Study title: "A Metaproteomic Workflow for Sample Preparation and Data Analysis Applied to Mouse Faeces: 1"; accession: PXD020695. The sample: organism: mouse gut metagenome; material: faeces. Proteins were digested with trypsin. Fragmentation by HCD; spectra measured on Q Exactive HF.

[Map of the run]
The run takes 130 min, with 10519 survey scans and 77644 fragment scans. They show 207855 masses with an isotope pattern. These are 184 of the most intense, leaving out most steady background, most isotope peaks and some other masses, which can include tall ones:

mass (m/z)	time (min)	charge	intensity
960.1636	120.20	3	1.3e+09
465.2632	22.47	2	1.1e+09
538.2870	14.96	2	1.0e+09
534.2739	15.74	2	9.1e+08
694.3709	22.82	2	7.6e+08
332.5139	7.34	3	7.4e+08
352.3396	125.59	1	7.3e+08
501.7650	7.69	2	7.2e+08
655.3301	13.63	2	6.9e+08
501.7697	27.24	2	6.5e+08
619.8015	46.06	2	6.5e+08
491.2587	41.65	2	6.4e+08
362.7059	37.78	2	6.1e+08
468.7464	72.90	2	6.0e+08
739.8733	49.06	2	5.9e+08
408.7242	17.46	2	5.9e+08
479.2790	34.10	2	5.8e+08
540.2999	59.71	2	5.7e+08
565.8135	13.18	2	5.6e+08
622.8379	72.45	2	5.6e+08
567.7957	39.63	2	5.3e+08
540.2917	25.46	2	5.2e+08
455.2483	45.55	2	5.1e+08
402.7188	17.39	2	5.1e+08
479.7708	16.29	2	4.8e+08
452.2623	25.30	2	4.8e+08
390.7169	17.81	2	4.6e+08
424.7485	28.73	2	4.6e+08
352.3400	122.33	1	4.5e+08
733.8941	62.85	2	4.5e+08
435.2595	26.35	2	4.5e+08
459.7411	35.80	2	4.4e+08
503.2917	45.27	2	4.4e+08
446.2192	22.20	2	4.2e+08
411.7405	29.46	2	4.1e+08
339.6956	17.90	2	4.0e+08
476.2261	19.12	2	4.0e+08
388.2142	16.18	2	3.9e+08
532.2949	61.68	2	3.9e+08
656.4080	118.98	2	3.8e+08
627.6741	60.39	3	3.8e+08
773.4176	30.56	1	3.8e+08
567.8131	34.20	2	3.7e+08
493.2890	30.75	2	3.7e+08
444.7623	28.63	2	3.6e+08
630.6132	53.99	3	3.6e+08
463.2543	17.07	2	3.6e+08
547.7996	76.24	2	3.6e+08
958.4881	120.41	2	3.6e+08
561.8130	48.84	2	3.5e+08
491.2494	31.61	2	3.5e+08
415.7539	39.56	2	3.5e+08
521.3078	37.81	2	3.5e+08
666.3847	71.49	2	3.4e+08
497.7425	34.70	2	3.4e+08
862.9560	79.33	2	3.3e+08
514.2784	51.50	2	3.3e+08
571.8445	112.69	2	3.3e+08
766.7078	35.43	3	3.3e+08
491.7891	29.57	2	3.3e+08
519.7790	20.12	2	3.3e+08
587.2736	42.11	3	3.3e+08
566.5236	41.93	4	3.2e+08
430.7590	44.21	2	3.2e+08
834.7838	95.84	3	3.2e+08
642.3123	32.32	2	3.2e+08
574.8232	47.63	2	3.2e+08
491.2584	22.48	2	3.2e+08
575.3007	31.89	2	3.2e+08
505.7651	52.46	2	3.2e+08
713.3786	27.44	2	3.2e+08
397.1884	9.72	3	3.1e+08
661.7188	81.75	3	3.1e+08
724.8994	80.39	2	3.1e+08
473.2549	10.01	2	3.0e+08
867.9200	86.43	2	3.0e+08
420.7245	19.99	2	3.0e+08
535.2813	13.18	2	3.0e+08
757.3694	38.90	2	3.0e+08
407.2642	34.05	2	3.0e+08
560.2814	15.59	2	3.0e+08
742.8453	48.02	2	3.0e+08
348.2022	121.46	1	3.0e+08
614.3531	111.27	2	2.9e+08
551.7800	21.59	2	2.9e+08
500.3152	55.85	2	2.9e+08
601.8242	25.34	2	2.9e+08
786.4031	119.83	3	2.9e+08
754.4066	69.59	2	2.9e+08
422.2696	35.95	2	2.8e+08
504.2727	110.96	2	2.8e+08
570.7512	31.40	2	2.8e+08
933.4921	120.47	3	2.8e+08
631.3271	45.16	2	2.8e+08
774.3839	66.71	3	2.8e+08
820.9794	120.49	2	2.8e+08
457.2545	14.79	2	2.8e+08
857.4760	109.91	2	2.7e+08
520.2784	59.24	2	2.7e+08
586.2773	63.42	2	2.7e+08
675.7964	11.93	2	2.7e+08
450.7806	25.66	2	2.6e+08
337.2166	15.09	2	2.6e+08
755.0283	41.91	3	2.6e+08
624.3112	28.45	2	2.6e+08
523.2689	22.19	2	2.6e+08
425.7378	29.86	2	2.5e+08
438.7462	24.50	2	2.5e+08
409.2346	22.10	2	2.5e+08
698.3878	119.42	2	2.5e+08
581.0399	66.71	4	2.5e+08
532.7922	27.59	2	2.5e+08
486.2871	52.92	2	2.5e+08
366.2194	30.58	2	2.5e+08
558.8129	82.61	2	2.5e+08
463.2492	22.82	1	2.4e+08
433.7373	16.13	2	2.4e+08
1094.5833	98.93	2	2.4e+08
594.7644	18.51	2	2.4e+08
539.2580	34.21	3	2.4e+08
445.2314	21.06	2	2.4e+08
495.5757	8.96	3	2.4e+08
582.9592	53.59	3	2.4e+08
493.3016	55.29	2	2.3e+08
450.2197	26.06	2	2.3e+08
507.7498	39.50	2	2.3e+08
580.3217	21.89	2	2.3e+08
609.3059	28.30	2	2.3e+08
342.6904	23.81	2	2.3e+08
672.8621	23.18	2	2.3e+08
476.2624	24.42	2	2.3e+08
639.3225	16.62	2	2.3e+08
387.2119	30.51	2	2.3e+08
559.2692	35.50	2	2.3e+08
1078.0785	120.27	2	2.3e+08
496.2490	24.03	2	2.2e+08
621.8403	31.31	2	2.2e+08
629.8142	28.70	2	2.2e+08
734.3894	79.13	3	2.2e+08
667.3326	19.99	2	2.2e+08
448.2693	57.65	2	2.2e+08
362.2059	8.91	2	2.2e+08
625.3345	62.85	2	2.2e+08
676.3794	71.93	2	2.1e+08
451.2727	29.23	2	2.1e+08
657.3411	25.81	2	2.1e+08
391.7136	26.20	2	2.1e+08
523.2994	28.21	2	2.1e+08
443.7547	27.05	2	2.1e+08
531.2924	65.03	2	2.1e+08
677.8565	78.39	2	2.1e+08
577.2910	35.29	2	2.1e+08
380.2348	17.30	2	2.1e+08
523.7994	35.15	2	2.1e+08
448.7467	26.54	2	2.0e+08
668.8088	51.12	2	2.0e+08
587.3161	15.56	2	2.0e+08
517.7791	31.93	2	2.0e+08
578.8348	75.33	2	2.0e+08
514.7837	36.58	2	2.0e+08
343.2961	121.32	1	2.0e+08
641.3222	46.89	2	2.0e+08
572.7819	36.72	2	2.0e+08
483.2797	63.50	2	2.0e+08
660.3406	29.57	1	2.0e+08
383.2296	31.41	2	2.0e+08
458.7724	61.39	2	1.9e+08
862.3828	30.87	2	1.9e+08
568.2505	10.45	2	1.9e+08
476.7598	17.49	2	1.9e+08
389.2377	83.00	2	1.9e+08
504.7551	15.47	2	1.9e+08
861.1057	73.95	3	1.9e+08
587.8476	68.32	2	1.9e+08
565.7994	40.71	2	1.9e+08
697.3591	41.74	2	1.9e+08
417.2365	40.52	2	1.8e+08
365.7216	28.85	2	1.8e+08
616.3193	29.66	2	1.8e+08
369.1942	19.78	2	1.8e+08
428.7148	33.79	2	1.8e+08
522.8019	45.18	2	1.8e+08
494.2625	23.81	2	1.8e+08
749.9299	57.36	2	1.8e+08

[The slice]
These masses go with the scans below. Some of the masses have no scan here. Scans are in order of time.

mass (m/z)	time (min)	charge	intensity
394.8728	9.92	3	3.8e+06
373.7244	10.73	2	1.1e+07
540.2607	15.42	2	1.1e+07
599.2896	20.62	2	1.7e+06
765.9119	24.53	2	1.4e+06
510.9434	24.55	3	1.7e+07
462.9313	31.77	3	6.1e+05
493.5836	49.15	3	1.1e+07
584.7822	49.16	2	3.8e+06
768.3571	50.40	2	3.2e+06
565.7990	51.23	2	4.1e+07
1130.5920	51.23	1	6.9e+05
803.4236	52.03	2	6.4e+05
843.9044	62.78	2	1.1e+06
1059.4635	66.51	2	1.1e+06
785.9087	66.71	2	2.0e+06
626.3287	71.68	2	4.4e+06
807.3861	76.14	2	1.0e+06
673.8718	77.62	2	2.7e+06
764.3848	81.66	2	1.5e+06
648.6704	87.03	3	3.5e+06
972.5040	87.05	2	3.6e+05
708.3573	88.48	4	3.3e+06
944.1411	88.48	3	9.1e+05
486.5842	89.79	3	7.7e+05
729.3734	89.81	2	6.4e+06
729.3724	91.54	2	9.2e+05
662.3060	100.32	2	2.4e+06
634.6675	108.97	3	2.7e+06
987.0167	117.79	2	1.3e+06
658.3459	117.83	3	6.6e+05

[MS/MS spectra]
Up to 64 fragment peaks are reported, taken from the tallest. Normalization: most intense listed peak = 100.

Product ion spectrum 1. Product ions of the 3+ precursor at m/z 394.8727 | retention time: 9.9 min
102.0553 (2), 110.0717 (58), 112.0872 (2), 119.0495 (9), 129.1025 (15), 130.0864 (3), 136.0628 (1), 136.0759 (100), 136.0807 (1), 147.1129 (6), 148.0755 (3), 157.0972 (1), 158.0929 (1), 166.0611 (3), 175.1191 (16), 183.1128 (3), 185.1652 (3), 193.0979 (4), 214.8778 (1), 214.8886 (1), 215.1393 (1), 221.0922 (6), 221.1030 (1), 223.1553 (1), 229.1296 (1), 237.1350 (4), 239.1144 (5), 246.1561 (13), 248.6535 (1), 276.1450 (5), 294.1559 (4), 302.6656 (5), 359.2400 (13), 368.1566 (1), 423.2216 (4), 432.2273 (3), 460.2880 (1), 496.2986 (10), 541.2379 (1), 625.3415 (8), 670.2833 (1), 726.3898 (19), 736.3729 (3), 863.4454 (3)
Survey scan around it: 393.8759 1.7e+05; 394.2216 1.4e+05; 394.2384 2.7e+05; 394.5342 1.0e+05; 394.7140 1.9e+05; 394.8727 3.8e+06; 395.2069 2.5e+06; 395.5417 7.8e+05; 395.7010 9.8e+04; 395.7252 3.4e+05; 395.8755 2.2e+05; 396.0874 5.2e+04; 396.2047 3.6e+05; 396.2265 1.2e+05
Peaks accounted for: 175.1191 [y1 +R] | 246.1561 [y2 +A] | 359.2400 [y3 +I] | 496.2986 [y4 +H] | 248.6535 [y4++] | 625.3415 [y5 +E] | 726.3898 [y6 +T] | 863.4454 [y7 +H] | 432.2273 [y7++] | 221.0922 [b2 +YG] | 158.0929 [y1-NH3] | 229.1296 [y2-NH3] | 423.2216 [y7-H2O++] | 193.0979 [a2] | 129.1025 [internal-GV-CO] | 157.0972 [internal-GV] | 221.1030 [internal-HT-H2O] | 237.1350 [internal-VH] | 239.1144 [internal-HT] | 294.1559 [internal-GVH] | 368.1566 [internal-HTE] | 102.0553 [imm(E)] | 110.0717 [imm(H)] | 112.0872 [imm(R-NH3)] | 136.0759 [imm(Y)]
Best match: YGVHTEHIAR, 99%

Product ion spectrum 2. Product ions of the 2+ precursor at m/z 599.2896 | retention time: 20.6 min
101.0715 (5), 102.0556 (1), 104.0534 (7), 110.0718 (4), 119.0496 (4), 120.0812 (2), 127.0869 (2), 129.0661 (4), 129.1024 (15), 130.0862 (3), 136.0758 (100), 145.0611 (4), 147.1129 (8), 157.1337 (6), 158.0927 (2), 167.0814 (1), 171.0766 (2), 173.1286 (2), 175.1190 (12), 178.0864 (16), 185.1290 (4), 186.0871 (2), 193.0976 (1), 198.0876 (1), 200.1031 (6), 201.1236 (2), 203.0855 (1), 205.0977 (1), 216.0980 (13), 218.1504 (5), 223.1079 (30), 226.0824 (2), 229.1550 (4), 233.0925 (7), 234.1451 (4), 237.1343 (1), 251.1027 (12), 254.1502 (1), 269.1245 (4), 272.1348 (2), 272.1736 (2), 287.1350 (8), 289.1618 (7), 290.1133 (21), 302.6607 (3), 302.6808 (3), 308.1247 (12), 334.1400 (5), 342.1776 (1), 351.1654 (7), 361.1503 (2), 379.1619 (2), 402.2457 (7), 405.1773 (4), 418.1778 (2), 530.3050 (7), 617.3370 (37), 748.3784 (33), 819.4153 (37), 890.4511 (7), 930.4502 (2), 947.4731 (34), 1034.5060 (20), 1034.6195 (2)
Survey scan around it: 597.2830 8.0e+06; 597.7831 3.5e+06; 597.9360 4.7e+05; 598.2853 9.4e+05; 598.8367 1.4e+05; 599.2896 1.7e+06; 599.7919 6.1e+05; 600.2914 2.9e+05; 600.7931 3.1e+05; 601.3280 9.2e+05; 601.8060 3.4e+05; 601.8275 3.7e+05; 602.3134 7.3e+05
Peaks accounted for: 175.1190 [y1 +R] | 289.1618 [y2 +N] | 402.2457 [y3 +I] | 530.3050 [y4 +Q] | 617.3370 [y5 +S] | 748.3784 [y6 +M] | 819.4153 [y7 +A] | 890.4511 [y8 +A] | 947.4731 [y9 +G] | 1034.5060 [y10 +S] | 251.1027 [b2 +YS] | 308.1247 [b3 +G] | 379.1619 [b4 +A] | 158.0927 [y1-NH3] | 272.1348 [y2-NH3] | 930.4502 [y9-NH3] | 233.0925 [b2-H2O] | 290.1133 [b3-H2O] | 361.1503 [b4-H2O] | 223.1079 [a2] | 351.1654 [a4] | 129.0661 [internal-GA] | 145.0611 [internal-SG] | 198.0876 [internal-SQ-H2O] | 200.1031 [internal-GAA] | 203.0855 [internal-AM] | 216.0980 [internal-SQ] | 287.1350 [internal-SGAA] | 418.1778 [internal-AMSQ] | 101.0715 [imm(Q)] | 104.0534 [imm(M)] | 136.0758 [imm(Y)]
Best match: YSGAAMSQINR, 99%

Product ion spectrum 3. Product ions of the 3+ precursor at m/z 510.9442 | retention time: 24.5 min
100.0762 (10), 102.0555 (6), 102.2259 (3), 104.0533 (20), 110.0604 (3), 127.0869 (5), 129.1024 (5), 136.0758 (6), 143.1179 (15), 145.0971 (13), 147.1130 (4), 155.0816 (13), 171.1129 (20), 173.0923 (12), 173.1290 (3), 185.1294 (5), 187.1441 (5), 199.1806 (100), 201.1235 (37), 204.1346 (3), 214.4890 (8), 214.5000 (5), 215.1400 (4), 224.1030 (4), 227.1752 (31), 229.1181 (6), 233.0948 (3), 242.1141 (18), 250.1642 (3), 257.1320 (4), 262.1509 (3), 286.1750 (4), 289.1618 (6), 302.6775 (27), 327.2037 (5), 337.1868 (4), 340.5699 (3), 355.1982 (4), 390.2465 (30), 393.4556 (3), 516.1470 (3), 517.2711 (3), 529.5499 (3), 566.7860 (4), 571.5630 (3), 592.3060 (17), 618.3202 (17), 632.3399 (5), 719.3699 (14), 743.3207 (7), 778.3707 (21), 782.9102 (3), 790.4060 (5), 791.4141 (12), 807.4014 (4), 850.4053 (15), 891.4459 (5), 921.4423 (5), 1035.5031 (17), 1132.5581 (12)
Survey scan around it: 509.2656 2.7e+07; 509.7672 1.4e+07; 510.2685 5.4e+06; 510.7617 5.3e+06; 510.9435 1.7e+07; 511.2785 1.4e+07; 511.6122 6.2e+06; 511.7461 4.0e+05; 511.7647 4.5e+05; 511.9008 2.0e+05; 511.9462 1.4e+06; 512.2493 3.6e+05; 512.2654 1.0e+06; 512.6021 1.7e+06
Peaks accounted for: 147.1130 [y1 +K] | 390.2465 [y3 +SR] | 592.3060 [y5 +SD] | 778.3707 [y7 +GE] | 891.4459 [y8 +L] | 1035.5031 [y10 +GS] | 1132.5581 [y11 +P] | 566.7860 [y11++] | 227.1752 [b2 +II] | 129.1024 [y1-H2O] | 199.1806 [a2] | 224.1030 [internal-PGS-H2O] | 242.1141 [internal-PGS] | 286.1750 [internal-IAT] | 355.1982 [internal-PGSL] | 102.0555 [imm(E)]
Best match: IIATPGSLGESDSRK, 99%

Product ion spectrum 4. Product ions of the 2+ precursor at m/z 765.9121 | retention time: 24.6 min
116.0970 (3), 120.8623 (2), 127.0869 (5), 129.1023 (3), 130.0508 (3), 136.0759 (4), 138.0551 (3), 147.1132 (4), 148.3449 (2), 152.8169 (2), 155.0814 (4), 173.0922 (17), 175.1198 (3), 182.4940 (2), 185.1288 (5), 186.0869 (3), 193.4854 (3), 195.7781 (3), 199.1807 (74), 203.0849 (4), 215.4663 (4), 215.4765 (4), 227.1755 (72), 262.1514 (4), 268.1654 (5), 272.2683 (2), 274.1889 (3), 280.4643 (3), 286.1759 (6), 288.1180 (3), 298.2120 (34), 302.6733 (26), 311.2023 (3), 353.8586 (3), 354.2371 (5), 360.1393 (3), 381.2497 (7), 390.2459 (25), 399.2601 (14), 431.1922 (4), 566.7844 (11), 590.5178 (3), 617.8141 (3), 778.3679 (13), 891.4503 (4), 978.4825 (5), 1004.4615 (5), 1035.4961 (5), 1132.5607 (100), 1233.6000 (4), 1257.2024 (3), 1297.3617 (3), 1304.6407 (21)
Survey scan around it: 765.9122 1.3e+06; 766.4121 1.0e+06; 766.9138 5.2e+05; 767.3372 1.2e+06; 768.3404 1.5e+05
Same neutral mass as scan 3, in a different charge state and at about the same time. Recurring here: that scan's b2, y1, y3, y7, y8, y10, y11 and y11++.
Peaks accounted for: 147.1132 [y1 +K] | 390.2459 [y3 +SR] | 778.3679 [y7] | 891.4503 [y8 +L] | 978.4825 [y9 +S] | 1035.4961 [y10 +G] | 1132.5607 [y11 +P] | 566.7844 [y11++] | 1233.6000 [y12 +T] | 1304.6407 [y13 +A] | 227.1755 [b2 +II] | 298.2120 [b3 +A] | 399.2601 [b4 +T] | 129.1023 [y1-H2O] | 381.2497 [b4-H2O] | 199.1807 [a2] | 127.0869 [internal-PG-CO] | 155.0814 [internal-PG] | 173.0922 [internal-AT] | 185.1288 [internal-IA] | 268.1654 [internal-IAT-H2O] | 286.1759 [internal-IAT]
Best match: IIATPGSLGESDSRK, 99%

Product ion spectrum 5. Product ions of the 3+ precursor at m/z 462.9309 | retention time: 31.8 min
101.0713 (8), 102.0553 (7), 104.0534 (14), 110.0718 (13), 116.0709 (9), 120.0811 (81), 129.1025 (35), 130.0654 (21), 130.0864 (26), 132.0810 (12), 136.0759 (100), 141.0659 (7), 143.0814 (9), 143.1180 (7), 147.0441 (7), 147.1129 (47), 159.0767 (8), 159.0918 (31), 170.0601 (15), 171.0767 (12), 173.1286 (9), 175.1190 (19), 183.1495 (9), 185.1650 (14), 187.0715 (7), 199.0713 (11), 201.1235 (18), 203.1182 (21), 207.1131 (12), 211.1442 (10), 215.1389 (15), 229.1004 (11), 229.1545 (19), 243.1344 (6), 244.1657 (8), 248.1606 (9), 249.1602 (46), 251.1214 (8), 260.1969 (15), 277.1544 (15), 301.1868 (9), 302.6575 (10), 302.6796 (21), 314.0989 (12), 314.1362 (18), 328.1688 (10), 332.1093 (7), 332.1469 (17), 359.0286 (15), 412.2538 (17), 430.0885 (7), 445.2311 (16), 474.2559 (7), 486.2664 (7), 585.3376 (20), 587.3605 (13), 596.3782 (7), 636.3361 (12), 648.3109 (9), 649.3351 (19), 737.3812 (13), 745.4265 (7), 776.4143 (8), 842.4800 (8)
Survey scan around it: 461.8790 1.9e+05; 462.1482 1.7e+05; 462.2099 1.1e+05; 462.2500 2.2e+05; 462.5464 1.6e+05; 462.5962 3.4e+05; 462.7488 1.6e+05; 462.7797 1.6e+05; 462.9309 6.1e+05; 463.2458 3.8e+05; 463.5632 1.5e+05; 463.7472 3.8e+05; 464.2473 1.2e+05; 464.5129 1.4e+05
Peaks accounted for: 147.1129 [y1 +K] | 260.1969 [y2 +I] | 587.3605 [y5 +PMV] | 745.4265 [y7 +SA] | 842.4800 [y8 +P] | 332.1469 [b3 +GHH] | 445.2311 [b4 +I] | 129.1025 [y1-H2O] | 130.0864 [y1-NH3] | 314.1362 [b3-H2O] | 104.0534 [imm(M)] | 110.0718 [imm(H)]
Best match: GHHIVPSAPMVIK isolated at M+1, 99%

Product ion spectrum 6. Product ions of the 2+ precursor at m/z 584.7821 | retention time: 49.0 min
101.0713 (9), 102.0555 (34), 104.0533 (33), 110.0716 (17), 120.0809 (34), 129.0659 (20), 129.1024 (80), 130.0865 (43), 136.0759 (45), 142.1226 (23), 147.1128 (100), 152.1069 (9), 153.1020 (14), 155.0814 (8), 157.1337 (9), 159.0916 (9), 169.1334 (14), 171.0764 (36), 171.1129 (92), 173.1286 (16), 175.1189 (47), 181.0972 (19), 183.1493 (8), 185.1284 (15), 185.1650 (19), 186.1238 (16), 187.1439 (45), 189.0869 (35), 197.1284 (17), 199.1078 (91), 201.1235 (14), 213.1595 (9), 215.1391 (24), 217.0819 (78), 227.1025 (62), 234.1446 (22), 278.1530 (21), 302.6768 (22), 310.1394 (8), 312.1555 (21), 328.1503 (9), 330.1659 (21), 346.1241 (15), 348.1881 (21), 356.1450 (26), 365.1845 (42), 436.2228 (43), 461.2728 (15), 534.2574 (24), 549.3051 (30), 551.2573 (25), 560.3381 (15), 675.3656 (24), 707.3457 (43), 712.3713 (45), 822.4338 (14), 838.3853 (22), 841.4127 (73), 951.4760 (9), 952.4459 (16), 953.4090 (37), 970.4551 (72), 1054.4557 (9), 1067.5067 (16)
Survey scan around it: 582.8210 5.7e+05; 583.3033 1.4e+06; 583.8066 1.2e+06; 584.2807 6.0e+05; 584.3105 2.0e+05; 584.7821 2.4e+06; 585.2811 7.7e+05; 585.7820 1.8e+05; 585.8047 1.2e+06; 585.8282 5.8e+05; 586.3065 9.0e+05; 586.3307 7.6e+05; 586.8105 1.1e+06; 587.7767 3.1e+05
Peaks accounted for: 175.1189 [y1 +R] | 551.2573 [y4 +NFD] | 707.3457 [y6 +GV] | 838.3853 [y7 +M] | 953.4090 [y8 +D] | 1054.4557 [y9 +T] | 215.1391 [b2 +LT] | 330.1659 [b3 +D] | 197.1284 [b2-H2O] | 312.1555 [b3-H2O] | 187.1439 [a2] | 104.0533 [imm(M)] | 120.0809 [imm(F)]
Best match: LTDMGVNFDR isolated at M+1, 99%

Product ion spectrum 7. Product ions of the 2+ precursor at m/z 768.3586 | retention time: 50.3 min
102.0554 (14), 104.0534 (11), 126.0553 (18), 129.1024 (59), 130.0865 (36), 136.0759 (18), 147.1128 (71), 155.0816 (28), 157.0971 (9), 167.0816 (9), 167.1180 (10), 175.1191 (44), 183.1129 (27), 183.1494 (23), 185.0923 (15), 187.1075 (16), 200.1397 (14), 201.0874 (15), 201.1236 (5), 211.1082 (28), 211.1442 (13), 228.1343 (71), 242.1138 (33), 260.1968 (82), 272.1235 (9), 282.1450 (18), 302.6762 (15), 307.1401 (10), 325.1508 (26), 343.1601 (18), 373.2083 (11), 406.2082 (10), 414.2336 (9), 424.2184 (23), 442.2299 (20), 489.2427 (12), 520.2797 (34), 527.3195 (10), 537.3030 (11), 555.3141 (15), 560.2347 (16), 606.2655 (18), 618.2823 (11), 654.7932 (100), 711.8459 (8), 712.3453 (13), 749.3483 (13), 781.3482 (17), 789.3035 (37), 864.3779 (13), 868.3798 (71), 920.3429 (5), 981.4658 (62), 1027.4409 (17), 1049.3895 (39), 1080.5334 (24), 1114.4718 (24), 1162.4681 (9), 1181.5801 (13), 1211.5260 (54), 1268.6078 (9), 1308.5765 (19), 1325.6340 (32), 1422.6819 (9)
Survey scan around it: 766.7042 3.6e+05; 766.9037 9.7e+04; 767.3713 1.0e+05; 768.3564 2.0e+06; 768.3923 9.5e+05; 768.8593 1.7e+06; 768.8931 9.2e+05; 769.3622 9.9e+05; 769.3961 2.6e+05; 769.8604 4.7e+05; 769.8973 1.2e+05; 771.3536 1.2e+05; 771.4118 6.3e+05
Peaks accounted for: 147.1128 [y1 +K] | 260.1968 [y2 +L] | 520.2797 [y4 +ME] | 749.3483 [y6 +ND] | 864.3779 [y7 +D] | 1027.4409 [y8 +Y] | 1114.4718 [y9 +S] | 1211.5260 [y10 +P] | 606.2655 [y10++] | 1308.5765 [y11 +P] | 654.7932 [y11++] | 228.1343 [b2 +LN] | 129.1024 [y1-H2O] | 130.0865 [y1-NH3] | 618.2823 [y5-NH3] | 211.1082 [b2-NH3] | 200.1397 [a2] | 157.0971 [internal-PS-CO] | 167.0816 [internal-PS-H2O] | 185.0923 [internal-PS] | 282.1450 [internal-PPS] | 560.2347 [internal-PPSYD] | 102.0554 [imm(E)] | 104.0534 [imm(M)] | 136.0759 [imm(Y)]
Best match: LNPPSYDNDMELK, 99%

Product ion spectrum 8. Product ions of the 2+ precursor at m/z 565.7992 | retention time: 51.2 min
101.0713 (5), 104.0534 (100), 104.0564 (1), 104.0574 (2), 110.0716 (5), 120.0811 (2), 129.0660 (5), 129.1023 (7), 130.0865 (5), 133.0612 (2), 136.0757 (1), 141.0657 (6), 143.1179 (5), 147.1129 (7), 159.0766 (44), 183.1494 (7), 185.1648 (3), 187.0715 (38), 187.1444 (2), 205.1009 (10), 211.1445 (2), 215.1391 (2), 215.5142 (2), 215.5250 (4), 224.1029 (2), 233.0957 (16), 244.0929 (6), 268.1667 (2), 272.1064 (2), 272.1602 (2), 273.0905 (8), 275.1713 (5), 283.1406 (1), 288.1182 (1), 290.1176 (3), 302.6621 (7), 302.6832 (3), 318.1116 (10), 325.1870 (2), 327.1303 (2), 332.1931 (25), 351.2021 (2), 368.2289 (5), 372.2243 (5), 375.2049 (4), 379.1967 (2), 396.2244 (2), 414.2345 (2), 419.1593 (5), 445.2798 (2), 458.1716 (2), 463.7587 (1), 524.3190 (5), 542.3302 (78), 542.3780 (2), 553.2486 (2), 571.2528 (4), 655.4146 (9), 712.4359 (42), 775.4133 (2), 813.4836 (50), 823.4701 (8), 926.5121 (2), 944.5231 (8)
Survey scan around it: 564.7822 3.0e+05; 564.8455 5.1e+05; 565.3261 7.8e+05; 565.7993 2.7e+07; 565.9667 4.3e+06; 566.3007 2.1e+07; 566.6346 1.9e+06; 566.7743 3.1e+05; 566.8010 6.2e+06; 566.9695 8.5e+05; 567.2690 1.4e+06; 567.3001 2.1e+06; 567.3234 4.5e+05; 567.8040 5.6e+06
Peaks accounted for: 147.1129 [y1 +K] | 275.1713 [y3 +GA] | 332.1931 [y4 +G] | 445.2798 [y5 +I] | 542.3302 [y6 +P] | 655.4146 [y7 +L] | 712.4359 [y8 +G] | 813.4836 [y9 +T] | 944.5231 [y10 +M] | 187.0715 [b2 +DA] | 318.1116 [b3 +M] | 419.1593 [b4 +T] | 129.1023 [y1-H2O] | 130.0865 [y1-NH3] | 926.5121 [y10-H2O] | 463.7587 [y10-H2O++] | 458.1716 [b5-H2O] | 571.2528 [b6-H2O] | 159.0766 [a2] | 290.1176 [a3] | 101.0713 [internal-GA-CO] | 129.0660 [internal-GA] | 183.1494 [internal-LP-CO] | 205.1009 [internal-MT-CO] | 211.1445 [internal-LP] | 233.0957 [internal-MT] | 268.1667 [internal-GLP] | 272.1602 [internal-TGL] | 325.1870 [internal-PIGG] | 396.2244 [internal-PIGGA] | 104.0534 [imm(M)]
Best match: DAMTGLPIGGAK, 99%

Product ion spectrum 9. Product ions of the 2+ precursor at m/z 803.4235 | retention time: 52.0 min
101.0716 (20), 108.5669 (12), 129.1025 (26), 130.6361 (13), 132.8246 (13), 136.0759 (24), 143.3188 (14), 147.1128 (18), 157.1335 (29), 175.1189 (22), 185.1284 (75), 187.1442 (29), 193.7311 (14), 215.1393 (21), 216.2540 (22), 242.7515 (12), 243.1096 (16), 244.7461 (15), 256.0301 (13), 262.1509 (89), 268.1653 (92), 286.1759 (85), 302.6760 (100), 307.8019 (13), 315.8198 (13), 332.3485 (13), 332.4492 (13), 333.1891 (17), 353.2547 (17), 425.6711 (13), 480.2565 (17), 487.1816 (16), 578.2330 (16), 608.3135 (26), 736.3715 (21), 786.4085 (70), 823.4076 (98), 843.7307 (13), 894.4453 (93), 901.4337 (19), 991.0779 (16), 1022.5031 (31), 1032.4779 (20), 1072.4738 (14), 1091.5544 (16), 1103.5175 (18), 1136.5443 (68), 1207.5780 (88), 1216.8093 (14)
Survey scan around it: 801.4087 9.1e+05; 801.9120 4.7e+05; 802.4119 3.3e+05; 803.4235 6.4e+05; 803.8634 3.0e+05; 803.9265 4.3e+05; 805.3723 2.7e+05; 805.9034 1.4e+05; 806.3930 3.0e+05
Peaks accounted for: 175.1189 [y1 +R] | 262.1509 [y2 +S] | 333.1891 [y3 +A] | 480.2565 [y4 +F] | 608.3135 [y5 +Q] | 736.3715 [y6 +Q] | 823.4076 [y7 +S] | 894.4453 [y8 +A] | 1022.5031 [y9 +Q] | 1136.5443 [y10 +N] | 1207.5780 [y11 +A] | 185.1284 [b2 +AL] | 286.1759 [b3 +T] | 268.1653 [b3-H2O] | 157.1335 [a2] | 187.1442 [internal-LT-CO] | 215.1393 [internal-LT] | 243.1096 [internal-NQ] | 101.0716 [imm(Q)]
Best match: ALTLANQASQQFASR, 99%

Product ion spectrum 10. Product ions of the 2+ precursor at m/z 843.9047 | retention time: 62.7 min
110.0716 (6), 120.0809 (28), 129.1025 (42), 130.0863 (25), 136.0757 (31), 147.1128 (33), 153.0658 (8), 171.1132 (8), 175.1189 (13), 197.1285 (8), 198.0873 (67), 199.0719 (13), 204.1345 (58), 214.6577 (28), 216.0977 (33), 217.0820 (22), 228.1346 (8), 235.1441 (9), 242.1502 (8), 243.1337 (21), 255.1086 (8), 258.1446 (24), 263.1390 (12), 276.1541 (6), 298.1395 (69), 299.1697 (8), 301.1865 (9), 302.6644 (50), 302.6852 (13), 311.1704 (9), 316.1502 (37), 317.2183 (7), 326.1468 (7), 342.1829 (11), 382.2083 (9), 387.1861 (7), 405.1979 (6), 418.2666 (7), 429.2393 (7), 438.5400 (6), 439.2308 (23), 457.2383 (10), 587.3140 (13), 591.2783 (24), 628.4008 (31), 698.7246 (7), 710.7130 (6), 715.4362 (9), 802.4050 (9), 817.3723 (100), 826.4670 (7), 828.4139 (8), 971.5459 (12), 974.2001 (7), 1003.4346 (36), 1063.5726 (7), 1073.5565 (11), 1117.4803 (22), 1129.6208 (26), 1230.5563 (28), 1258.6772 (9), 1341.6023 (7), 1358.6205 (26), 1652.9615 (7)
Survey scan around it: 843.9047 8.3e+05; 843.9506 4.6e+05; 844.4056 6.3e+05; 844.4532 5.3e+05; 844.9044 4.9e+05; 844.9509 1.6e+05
Peaks accounted for: 147.1128 [y1 +K] | 276.1541 [y2 +E] | 405.1979 [y3 +E] | 591.2783 [y4 +W] | 817.3723 [y6 +PQ(+0.98)] | 1003.4346 [y8 +GE] | 1117.4803 [y9 +N] | 1230.5563 [y10 +L] | 1358.6205 [y12 +GA] | 216.0977 [b3 +GSA] | 457.2383 [b6 +LGA] | 129.1025 [y1-H2O] | 130.0863 [y1-NH3] | 258.1446 [y2-H2O] | 387.1861 [y3-H2O] | 1341.6023 [y12-NH3] | 198.0873 [b3-H2O] | 311.1704 [b4-H2O] | 439.2308 [b6-H2O] | 242.1502 [internal-ALG] | 299.1697 [internal-ALN]
Best match: GSALGALNGEPQ(+0.98)WEEK, 98%

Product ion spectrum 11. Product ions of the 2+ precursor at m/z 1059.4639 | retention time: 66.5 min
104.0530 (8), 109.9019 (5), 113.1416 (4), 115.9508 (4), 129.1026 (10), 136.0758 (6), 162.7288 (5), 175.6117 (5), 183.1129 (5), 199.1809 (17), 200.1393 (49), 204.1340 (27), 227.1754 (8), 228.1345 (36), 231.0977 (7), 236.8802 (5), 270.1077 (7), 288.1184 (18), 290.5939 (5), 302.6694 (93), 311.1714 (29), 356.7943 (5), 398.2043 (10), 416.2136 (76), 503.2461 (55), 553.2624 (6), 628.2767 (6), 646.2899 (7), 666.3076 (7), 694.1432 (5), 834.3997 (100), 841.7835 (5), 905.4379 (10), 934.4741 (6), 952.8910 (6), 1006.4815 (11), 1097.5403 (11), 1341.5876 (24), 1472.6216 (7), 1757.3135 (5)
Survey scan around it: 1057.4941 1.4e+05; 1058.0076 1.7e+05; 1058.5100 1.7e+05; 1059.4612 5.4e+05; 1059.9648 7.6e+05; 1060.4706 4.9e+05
Peaks accounted for: 204.1340 [y2 +GK] | 416.2136 [y4 +PD] | 503.2461 [y5 +S] | 666.3076 [y6 +Y] | 834.3997 [y8 +PA] | 905.4379 [y9 +A] | 1006.4815 [y10 +T] | 1341.5876 [y13 +GYD] | 1472.6216 [y14 +M] | 228.1345 [b2 +NL] | 646.2899 [b6] | 129.1026 [y1-H2O] | 398.2043 [y4-H2O] | 311.1714 [b3-H2O] | 628.2767 [b6-H2O] | 200.1393 [a2] | 231.0977 [internal-TE] | 270.1077 [internal-PDG] | 288.1184 [internal-TEG] | 104.0530 [imm(M)] | 136.0758 [imm(Y)]
Best match: NLTEGMMGYDTAPAYSPDGK, 99%

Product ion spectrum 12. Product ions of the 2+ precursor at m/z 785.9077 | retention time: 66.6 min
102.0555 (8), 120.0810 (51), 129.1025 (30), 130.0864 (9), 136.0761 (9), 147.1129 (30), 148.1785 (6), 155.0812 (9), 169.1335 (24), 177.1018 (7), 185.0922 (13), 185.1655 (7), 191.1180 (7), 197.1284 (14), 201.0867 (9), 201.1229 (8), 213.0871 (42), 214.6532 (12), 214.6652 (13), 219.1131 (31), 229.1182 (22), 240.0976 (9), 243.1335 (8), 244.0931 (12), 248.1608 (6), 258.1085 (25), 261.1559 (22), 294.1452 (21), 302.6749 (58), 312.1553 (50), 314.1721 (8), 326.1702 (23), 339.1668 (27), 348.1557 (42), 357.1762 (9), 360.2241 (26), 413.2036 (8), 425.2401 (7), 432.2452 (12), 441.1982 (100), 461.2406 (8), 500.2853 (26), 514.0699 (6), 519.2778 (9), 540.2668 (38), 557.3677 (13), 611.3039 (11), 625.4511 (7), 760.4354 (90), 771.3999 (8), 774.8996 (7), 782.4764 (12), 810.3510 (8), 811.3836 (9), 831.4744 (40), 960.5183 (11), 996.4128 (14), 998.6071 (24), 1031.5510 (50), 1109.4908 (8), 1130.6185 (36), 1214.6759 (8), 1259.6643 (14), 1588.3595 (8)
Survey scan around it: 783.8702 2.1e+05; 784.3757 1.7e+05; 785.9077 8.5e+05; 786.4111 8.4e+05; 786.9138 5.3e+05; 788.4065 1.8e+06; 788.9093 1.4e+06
Peaks accounted for: 147.1129 [y1 +K] | 261.1559 [y2 +N] | 360.2241 [y3 +V] | 760.4354 [y7] | 831.4744 [y8 +A] | 960.5183 [y9 +E] | 1031.5510 [y10 +A] | 1130.6185 [y11 +V] | 1259.6643 [y12 +E] | 213.0871 [b2 +DP] | 312.1553 [b3 +V] | 441.1982 [b4 +E] | 540.2668 [b5 +V] | 611.3039 [b6 +A] | 811.3836 [b8 +EA] | 129.1025 [y1-H2O] | 130.0864 [y1-NH3] | 294.1452 [b3-H2O] | 185.0922 [a2] | 413.2036 [a4] | 155.0812 [internal-PG] | 169.1335 [internal-PV-CO] | 197.1284 [internal-PV] | 201.0867 [internal-AE] | 201.1229 [internal-VE-CO] | 229.1182 [internal-VE] | 326.1702 [internal-PVE] | 425.2401 [internal-PVEV] | 500.2853 [internal-PGFVV] | 102.0555 [imm(E)] | 120.0810 [imm(F)]
Best match: DPVEVAEAPGFVVNK, 90%

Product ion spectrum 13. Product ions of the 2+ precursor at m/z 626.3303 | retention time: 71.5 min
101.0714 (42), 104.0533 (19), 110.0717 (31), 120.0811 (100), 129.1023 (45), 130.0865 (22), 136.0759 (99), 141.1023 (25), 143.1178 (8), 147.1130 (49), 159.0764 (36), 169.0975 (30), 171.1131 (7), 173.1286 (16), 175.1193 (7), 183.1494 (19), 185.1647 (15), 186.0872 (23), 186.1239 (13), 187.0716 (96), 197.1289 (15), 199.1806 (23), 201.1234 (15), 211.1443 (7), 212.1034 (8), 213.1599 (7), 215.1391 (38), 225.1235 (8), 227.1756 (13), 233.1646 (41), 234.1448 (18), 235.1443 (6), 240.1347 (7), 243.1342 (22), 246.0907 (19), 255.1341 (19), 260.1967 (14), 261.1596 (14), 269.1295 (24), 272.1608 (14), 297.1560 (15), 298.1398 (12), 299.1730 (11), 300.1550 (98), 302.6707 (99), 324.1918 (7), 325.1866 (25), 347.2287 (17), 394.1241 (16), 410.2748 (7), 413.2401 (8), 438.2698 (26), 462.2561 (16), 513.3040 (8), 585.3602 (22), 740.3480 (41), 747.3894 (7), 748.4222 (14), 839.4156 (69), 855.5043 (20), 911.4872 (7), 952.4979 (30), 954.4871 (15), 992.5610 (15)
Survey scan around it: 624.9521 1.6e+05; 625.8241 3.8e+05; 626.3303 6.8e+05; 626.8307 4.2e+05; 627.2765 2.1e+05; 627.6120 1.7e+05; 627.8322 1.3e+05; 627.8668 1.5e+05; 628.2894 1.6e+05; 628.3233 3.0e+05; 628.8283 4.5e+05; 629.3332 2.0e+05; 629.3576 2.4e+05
Peaks accounted for: 147.1130 [y1 +K] | 234.1448 [y2 +S] | 347.2287 [y3 +L] | 462.2561 [y4 +D] | 740.3480 [y6 +YD] | 839.4156 [y7 +V] | 952.4979 [y8 +I] | 187.0716 [b2 +DA] | 300.1550 [b3 +L] | 413.2401 [b4 +I] | 129.1023 [y1-H2O] | 130.0865 [y1-NH3] | 159.0764 [a2] | 272.1608 [a3] | 394.1241 [internal-YDD] | 136.0759 [imm(Y)]
Best match: DALIVYDDLSK, 99%

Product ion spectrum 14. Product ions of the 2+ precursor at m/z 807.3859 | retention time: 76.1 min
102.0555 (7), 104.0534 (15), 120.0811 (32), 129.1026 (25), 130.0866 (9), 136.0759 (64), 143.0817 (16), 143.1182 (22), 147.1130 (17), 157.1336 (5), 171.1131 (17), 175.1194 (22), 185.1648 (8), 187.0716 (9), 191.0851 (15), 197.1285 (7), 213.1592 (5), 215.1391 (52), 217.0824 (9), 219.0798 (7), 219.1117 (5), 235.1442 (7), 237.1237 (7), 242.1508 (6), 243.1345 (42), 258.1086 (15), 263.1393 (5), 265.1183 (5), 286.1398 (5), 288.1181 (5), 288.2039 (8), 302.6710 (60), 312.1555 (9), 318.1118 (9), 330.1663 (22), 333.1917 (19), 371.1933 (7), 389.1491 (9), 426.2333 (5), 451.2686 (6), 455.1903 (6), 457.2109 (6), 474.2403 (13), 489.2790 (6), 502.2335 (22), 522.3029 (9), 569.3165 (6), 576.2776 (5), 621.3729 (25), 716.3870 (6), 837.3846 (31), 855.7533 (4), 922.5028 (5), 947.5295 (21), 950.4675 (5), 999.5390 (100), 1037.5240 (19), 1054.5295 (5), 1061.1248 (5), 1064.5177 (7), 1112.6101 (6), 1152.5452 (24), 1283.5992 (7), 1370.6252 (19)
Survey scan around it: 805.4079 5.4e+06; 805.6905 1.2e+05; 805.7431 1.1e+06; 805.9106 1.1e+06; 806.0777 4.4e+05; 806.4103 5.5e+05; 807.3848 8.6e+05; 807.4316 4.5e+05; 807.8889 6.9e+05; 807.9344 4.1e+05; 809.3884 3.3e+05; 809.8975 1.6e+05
Peaks accounted for: 175.1194 [y1 +R] | 288.2039 [y2 +I] | 451.2686 [y3 +Y] | 522.3029 [y4 +A] | 621.3729 [y5 +V] | 922.5028 [y8 +DSV] | 1037.5240 [y9 +D] | 1152.5452 [y10 +D] | 1283.5992 [y11 +M] | 1370.6252 [y12 +S] | 243.1345 [b2 +LE] | 330.1663 [b3 +S] | 312.1555 [b3-H2O] | 215.1391 [a2] | 102.0555 [imm(E)] | 104.0534 [imm(M)] | 136.0759 [imm(Y)]
Best match: LESMDDDSVVAYIR isolated at M+1, 99%

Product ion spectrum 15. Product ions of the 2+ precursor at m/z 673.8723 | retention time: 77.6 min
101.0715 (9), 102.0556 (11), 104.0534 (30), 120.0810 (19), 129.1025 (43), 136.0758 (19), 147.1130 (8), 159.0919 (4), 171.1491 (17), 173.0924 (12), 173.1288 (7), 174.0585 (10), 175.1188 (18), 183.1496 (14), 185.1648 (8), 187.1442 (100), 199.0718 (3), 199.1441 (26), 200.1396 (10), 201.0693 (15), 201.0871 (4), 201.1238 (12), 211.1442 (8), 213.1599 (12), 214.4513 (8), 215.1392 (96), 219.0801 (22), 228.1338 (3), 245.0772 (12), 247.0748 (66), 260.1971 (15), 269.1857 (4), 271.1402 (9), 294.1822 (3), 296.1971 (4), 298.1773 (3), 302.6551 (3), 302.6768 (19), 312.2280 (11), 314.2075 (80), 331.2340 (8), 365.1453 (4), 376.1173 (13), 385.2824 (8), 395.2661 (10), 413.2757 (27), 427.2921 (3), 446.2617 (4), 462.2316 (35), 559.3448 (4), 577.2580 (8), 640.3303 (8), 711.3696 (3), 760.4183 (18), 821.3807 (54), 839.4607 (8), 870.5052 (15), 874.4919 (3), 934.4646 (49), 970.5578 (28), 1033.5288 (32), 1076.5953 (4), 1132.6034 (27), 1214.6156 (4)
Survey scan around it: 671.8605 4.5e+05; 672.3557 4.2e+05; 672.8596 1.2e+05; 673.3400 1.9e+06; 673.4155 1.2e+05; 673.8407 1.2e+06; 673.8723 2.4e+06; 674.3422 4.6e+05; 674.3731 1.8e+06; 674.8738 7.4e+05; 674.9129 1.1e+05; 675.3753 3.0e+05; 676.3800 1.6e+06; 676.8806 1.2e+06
Peaks accounted for: nothing assigned
Best match: no confident match

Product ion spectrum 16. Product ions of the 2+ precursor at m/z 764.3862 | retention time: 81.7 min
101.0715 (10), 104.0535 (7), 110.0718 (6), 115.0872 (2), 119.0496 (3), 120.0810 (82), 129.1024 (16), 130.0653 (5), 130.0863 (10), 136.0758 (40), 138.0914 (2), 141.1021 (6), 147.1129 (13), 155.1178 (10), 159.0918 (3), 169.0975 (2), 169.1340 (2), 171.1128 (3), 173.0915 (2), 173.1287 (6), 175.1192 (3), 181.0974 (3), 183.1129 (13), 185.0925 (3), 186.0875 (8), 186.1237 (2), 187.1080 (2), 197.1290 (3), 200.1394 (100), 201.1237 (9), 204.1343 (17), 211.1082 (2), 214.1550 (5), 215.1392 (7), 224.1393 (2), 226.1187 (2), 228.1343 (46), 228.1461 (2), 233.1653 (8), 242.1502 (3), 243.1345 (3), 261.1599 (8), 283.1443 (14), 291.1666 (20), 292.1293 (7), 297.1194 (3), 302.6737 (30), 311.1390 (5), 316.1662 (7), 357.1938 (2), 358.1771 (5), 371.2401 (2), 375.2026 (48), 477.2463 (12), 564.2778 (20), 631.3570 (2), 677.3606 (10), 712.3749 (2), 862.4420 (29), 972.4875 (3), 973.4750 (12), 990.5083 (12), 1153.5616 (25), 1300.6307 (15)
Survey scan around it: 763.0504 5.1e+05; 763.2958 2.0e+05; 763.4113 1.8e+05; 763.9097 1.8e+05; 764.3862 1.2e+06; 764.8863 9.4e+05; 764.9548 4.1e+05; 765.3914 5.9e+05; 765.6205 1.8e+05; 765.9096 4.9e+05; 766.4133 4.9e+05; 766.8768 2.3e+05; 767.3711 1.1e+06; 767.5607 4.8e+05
Peaks accounted for: 147.1129 [y1 +K] | 204.1343 [y2 +G] | 291.1666 [y3 +S] | 477.2463 [y4 +W] | 564.2778 [y5 +S] | 677.3606 [y6 +L] | 862.4420 [y8 +GQ] | 990.5083 [y9 +Q] | 1153.5616 [y10 +Y] | 1300.6307 [y11 +F] | 228.1343 [b2 +NL] | 375.2026 [b3 +F] | 129.1024 [y1-H2O] | 130.0863 [y1-NH3] | 186.1237 [y2-H2O] | 187.1080 [y2-NH3] | 972.4875 [y9-H2O] | 973.4750 [y9-NH3] | 211.1082 [b2-NH3] | 357.1938 [b3-H2O] | 358.1771 [b3-NH3] | 200.1394 [a2] | 173.1287 [internal-LS-CO] | 183.1129 [internal-LS-H2O] | 186.0875 [internal-QG] | 201.1237 [internal-LS] | 214.1550 [internal-QL-CO] | 233.1653 [internal-LF-CO] | 242.1502 [internal-QL] | 261.1599 [internal-LF] | 283.1443 [internal-FY-CO] | 292.1293 [internal-YQ] | 311.1390 [internal-FY] | 101.0715 [imm(Q)] | 120.0810 [imm(F)] | 136.0758 [imm(Y)] | 159.0918 [imm(W)]
Best match: NLFYQGQLSWSGK, 75%

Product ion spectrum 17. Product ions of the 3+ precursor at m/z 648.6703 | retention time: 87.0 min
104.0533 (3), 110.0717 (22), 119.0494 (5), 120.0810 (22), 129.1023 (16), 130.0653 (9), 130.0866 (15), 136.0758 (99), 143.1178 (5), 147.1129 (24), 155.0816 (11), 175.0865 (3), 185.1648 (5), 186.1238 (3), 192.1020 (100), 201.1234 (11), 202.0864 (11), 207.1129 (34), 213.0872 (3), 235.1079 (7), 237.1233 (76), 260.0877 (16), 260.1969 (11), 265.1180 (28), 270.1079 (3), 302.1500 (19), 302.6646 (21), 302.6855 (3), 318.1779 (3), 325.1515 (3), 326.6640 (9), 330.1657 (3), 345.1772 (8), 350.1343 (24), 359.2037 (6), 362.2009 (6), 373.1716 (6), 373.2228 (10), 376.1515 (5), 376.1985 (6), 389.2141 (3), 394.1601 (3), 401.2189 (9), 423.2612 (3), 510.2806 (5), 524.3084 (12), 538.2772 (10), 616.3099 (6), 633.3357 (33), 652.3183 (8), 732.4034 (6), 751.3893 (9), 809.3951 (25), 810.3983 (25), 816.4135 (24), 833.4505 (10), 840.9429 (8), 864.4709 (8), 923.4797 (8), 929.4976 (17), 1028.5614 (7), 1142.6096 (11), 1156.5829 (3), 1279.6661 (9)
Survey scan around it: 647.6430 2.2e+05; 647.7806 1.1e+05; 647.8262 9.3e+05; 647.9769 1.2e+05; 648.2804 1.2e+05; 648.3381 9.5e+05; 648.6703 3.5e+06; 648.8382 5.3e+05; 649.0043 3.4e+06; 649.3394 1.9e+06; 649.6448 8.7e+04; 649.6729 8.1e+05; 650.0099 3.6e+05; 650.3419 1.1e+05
Peaks accounted for: 147.1129 [y1 +K] | 260.1969 [y2 +L] | 423.2612 [y3 +Y] | 524.3084 [y4 +T] | 816.4135 [y6 +YE] | 929.4976 [y7 +I] | 1028.5614 [y8 +V] | 1142.6096 [y9 +N] | 1279.6661 [y10 +H] | 265.1180 [b2 +YT] | 129.1023 [y1-H2O] | 130.0866 [y1-NH3] | 237.1233 [a2] | 155.0816 [internal-PG] | 302.1500 [internal-PGF] | 376.1515 [internal-YET-H2O] | 394.1601 [internal-YET] | 401.2189 [internal-PGFV] | 538.2772 [internal-PGFVH] | 652.3183 [internal-PGFVHN] | 110.0717 [imm(H)] | 120.0810 [imm(F)] | 136.0758 [imm(Y)]
Best match: YTPGFVHNVIYETYLK, 99%

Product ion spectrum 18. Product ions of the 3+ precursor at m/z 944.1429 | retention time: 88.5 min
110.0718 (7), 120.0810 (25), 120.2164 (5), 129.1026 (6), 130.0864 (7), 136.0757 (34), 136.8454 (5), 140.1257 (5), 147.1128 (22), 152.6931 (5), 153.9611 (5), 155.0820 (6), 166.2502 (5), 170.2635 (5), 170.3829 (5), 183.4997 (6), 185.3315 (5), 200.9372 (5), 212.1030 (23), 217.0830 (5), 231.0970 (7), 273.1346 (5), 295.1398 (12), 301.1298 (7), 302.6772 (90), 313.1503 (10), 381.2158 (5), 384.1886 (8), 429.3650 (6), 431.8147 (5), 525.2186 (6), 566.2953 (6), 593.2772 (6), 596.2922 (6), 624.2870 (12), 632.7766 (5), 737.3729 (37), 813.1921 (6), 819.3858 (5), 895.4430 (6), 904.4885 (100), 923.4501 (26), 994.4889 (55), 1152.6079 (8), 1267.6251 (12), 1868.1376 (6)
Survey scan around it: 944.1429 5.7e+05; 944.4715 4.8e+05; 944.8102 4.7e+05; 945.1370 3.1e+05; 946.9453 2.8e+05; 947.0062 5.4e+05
Peaks accounted for: 147.1128 [y1 +K] | 381.2158 [y3 +YA] | 566.2953 [y5 +NA] | 904.4885 [y9] | 1152.6079 [y11 +TF] | 1267.6251 [y12 +D] | 301.1298 [b2 +HY] | 525.2186 [b4 +SH] | 624.2870 [b5 +V] | 737.3729 [b6 +L] | 923.4501 [b7 +W] | 994.4889 [b8 +A] | 129.1026 [y1-H2O] | 130.0864 [y1-NH3] | 273.1346 [a2] | 596.2922 [a5] | 155.0820 [internal-PG] | 212.1030 [internal-PN] | 217.0830 [internal-DT] | 295.1398 [internal-PNT-H2O] | 313.1503 [internal-PNT] | 384.1886 [internal-APNT] | 110.0718 [imm(H)] | 120.0810 [imm(F)] | 136.0757 [imm(Y)]
Best match: HYSHVLWAPNTASVDTFPGLANAYAK, 90%

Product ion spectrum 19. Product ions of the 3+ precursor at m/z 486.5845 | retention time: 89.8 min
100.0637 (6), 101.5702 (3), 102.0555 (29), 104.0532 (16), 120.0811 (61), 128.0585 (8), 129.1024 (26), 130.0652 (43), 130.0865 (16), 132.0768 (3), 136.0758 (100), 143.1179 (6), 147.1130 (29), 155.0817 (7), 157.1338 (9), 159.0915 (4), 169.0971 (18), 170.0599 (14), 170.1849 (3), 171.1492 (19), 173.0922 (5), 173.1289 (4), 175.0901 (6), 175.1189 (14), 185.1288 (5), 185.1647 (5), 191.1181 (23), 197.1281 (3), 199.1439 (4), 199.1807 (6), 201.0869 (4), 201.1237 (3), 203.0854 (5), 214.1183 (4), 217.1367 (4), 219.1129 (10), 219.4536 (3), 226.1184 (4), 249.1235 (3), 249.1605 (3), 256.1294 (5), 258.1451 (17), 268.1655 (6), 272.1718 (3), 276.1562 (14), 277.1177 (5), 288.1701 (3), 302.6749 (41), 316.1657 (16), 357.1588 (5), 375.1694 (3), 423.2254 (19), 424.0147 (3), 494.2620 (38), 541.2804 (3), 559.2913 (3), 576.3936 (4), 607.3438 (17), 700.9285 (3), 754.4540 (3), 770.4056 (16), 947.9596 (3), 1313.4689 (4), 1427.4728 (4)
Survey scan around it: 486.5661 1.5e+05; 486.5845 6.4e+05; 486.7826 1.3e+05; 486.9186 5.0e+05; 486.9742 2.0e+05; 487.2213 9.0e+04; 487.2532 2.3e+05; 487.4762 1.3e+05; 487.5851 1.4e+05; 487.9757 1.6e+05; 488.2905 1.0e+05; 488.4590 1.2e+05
Peaks accounted for: 147.1130 [y1 +K] | 276.1562 [y2 +E] | 423.2254 [y3 +F] | 494.2620 [y4 +A] | 607.3438 [y5 +L] | 770.4056 [y6 +Y] | 203.0854 [b2 +MA] | 316.1657 [b3 +L] | 559.2913 [b6 +TAA] | 129.1024 [y1-H2O] | 130.0865 [y1-NH3] | 258.1451 [y2-H2O] | 541.2804 [b6-H2O] | 175.0901 [a2] | 288.1701 [a3] | 155.0817 [internal-TA-H2O] | 157.1338 [internal-AL-CO] | 173.0922 [internal-TA] | 185.1288 [internal-AL] | 191.1181 [internal-AF-CO] | 201.0869 [internal-AE] | 219.1129 [internal-AF] | 249.1235 [internal-FE-CO] | 277.1177 [internal-FE] | 102.0555 [imm(E)] | 104.0532 [imm(M)] | 120.0811 [imm(F)] | 136.0758 [imm(Y)]
Best match: MALTAAEYLAFEK, 99%

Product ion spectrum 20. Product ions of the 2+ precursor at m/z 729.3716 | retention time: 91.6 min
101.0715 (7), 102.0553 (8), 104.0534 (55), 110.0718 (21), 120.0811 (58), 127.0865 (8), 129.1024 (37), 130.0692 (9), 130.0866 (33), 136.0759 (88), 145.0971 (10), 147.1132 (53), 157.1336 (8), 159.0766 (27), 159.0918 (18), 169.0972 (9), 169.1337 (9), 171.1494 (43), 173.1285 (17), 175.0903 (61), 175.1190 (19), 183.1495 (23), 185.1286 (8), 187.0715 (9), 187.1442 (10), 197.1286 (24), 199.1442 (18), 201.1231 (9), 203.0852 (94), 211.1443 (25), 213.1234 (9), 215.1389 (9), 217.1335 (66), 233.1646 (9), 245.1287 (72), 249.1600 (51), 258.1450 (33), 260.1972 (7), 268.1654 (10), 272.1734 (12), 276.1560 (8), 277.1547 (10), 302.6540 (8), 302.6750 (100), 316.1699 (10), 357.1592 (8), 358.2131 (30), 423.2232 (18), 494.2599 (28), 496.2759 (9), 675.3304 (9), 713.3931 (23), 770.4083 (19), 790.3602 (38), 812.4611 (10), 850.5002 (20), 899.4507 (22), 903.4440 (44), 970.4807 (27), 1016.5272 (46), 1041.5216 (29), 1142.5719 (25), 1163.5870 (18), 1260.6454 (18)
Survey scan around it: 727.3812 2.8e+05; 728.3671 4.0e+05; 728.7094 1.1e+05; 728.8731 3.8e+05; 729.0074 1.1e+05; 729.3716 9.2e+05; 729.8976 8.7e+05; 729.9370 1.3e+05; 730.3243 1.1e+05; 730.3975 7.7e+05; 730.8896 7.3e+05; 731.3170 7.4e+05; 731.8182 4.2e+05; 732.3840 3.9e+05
The same neutral mass as scan 19, in a different charge state, but 2 min later. The peaks in common include scan 19's b2, b3, y1, y2, y3, y4 and y6.
Peaks accounted for: 147.1132 [y1 +K] | 276.1560 [y2 +E] | 423.2232 [y3 +F] | 494.2599 [y4 +A] | 770.4083 [y6 +YL] | 899.4507 [y7 +E] | 970.4807 [y8 +A] | 1041.5216 [y9 +A] | 1142.5719 [y10 +T] | 203.0852 [b2 +MA] | 316.1699 [b3 +L] | 129.1024 [y1-H2O] | 130.0866 [y1-NH3] | 258.1450 [y2-H2O] | 175.0903 [a2] | 102.0553 [imm(E)] | 104.0534 [imm(M)] | 120.0811 [imm(F)] | 136.0759 [imm(Y)]
Best match: MALTAAEYLAFEK, 99%

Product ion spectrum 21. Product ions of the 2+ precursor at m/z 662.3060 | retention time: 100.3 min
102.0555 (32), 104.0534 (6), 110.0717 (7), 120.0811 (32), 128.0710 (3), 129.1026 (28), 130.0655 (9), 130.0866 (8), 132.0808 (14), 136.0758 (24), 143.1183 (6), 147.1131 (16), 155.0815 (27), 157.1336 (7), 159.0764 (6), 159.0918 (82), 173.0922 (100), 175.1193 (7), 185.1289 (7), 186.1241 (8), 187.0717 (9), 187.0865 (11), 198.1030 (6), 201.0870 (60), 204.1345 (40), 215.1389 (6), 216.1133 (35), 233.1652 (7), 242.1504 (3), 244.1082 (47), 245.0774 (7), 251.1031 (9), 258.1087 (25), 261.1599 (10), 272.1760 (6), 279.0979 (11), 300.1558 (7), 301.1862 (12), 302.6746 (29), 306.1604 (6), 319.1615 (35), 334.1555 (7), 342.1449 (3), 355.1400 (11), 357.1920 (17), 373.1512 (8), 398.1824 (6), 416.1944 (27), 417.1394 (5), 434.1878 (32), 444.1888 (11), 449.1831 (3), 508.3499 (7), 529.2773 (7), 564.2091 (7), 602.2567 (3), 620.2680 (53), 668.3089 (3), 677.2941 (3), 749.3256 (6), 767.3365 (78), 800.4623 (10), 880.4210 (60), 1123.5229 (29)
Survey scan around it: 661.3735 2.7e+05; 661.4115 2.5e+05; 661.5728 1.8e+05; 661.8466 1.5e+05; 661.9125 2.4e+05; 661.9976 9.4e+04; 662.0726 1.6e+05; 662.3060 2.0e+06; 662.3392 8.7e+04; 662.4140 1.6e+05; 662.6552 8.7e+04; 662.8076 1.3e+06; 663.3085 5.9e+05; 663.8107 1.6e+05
Peaks accounted for: 147.1131 [y1 +K] | 204.1345 [y2 +G] | 319.1615 [y3 +D] | 434.1878 [y4 +D] | 620.2680 [y5 +W] | 767.3365 [y6 +F] | 880.4210 [y7 +L] | 1123.5229 [y9 +GW] | 201.0870 [b2 +AE] | 258.1087 [b3 +G] | 444.1888 [b4 +W] | 129.1026 [y1-H2O] | 130.0866 [y1-NH3] | 186.1241 [y2-H2O] | 602.2567 [y5-H2O] | 749.3256 [y6-H2O] | 173.0922 [a2] | 416.1944 [a4] | 159.0764 [internal-EG-CO] | 187.0717 [internal-EG] | 216.1133 [internal-GW-CO] | 233.1652 [internal-LF-CO] | 244.1082 [internal-GW] | 261.1599 [internal-LF] | 306.1604 [internal-FW-CO] | 334.1555 [internal-FW] | 355.1400 [internal-EGW-H2O] | 357.1920 [internal-GWL] | 373.1512 [internal-EGW] | 417.1394 [internal-WDD] | 449.1831 [internal-FWD] | 564.2091 [internal-FWDD] | 102.0555 [imm(E)] | 120.0811 [imm(F)] | 159.0918 [imm(W)]
Best match: AEGWLFWDDGK, 99%

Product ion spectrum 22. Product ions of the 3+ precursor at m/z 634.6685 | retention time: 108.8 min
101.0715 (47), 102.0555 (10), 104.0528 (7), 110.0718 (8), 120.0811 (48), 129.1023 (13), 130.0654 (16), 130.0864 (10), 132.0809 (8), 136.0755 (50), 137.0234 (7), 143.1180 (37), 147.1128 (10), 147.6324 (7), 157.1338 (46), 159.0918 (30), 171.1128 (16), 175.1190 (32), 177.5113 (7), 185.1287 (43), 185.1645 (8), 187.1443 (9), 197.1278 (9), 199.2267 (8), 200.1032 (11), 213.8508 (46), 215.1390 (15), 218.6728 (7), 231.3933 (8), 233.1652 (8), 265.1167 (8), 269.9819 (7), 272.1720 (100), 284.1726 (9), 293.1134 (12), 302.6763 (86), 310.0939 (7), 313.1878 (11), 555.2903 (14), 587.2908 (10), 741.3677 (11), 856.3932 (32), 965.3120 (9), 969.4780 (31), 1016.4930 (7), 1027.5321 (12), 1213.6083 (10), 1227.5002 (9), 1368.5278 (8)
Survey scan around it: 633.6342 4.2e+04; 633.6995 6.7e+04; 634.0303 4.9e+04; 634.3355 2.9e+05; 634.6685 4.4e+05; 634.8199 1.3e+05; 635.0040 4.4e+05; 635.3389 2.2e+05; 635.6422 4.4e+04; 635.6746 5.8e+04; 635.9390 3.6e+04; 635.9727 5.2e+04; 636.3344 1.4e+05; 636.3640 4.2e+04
Peaks accounted for: 147.1128 [y1 +K] | 284.1726 [y2 +H] | 555.2903 [y5 +AEA] | 741.3677 [y6 +W] | 856.3932 [y7 +D] | 969.4780 [y8 +L] | 185.1287 [b2 +LA] | 313.1878 [b3 +Q] | 129.1023 [y1-H2O] | 130.0864 [y1-NH3] | 157.1338 [a2] | 101.0715 [imm(Q)] | 102.0555 [imm(E)] | 110.0718 [imm(H)] | 136.0755 [imm(Y)] | 159.0918 [imm(W)]
Best match: LAQYELTLLDWAEAHK isolated at M+1, 99%

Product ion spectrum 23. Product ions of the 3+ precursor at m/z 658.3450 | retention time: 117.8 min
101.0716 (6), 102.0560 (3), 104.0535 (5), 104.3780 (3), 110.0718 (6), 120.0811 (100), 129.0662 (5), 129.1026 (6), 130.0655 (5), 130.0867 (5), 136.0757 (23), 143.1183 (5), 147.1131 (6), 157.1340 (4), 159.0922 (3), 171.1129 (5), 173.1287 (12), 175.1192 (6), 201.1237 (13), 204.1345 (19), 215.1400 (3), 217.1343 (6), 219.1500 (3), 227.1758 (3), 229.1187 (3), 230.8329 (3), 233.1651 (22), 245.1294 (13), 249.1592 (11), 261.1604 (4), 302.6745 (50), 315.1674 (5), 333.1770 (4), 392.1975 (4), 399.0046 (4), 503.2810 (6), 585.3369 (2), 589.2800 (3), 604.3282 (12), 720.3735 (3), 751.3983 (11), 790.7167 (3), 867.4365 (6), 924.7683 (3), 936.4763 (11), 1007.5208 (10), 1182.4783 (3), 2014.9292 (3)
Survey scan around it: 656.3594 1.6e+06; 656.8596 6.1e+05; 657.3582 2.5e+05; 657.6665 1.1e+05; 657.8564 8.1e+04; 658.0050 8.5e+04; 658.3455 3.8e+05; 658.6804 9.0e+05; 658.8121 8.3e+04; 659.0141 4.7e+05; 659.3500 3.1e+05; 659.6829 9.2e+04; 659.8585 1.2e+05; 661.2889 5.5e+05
Peaks accounted for: 147.1131 [y1 +K] | 204.1345 [y2 +G] | 333.1770 [y3 +E] | 503.2810 [y5 +GL] | 604.3282 [y6 +T] | 302.6745 [y6++] | 751.3983 [y7 +F] | 936.4763 [y9 +GQ] | 1007.5208 [y10 +A] | 261.1604 [b2 +FL] | 720.3735 [b6] | 867.4365 [b7 +F] | 129.1026 [y1-H2O] | 130.0867 [y1-NH3] | 315.1674 [y3-H2O] | 233.1651 [a2] | 129.0662 [internal-AG] | 143.1183 [internal-VA-CO] | 171.1129 [internal-VA] | 173.1287 [internal-LS-CO] | 201.1237 [internal-LS] | 217.1343 [internal-PF-CO] | 245.1294 [internal-PF] | 392.1975 [internal-PFF] | 101.0716 [imm(Q)] | 102.0560 [imm(E)] | 120.0811 [imm(F)]
Best match: FLSQPFFVAGQFTGLEGK, 99%

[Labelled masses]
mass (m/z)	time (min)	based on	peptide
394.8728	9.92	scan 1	YGVHTEHIAR
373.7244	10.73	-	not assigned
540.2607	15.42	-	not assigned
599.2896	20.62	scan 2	YSGAAMSQINR
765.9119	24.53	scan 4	IIATPGSLGESDSRK
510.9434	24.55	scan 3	IIATPGSLGESDSRK
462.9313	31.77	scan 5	GHHIVPSAPMVIK isolated at M+1
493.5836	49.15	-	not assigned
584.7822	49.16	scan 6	LTDMGVNFDR isolated at M+1
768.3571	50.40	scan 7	LNPPSYDNDMELK
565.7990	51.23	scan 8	DAMTGLPIGGAK
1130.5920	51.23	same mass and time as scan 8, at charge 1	DAMTGLPIGGAK
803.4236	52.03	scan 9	ALTLANQASQQFASR
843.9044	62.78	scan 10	GSALGALNGEPQ(+0.98)WEEK
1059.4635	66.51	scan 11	NLTEGMMGYDTAPAYSPDGK
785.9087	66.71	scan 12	DPVEVAEAPGFVVNK
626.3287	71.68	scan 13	DALIVYDDLSK
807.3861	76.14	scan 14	LESMDDDSVVAYIR isolated at M+1
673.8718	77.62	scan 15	not assigned
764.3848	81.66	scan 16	NLFYQGQLSWSGK (uncertain)
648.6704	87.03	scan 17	YTPGFVHNVIYETYLK
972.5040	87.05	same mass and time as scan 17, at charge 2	YTPGFVHNVIYETYLK
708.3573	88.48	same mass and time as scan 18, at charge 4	HYSHVLWAPNTASVDTFPGLANAYAK
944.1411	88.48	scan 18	HYSHVLWAPNTASVDTFPGLANAYAK
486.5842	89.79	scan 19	MALTAAEYLAFEK
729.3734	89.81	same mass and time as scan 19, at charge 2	MALTAAEYLAFEK
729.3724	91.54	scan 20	MALTAAEYLAFEK
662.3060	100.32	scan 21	AEGWLFWDDGK
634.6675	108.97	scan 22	LAQYELTLLDWAEAHK isolated at M+1
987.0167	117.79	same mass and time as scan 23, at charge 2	FLSQPFFVAGQFTGLEGK
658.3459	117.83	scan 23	FLSQPFFVAGQFTGLEGK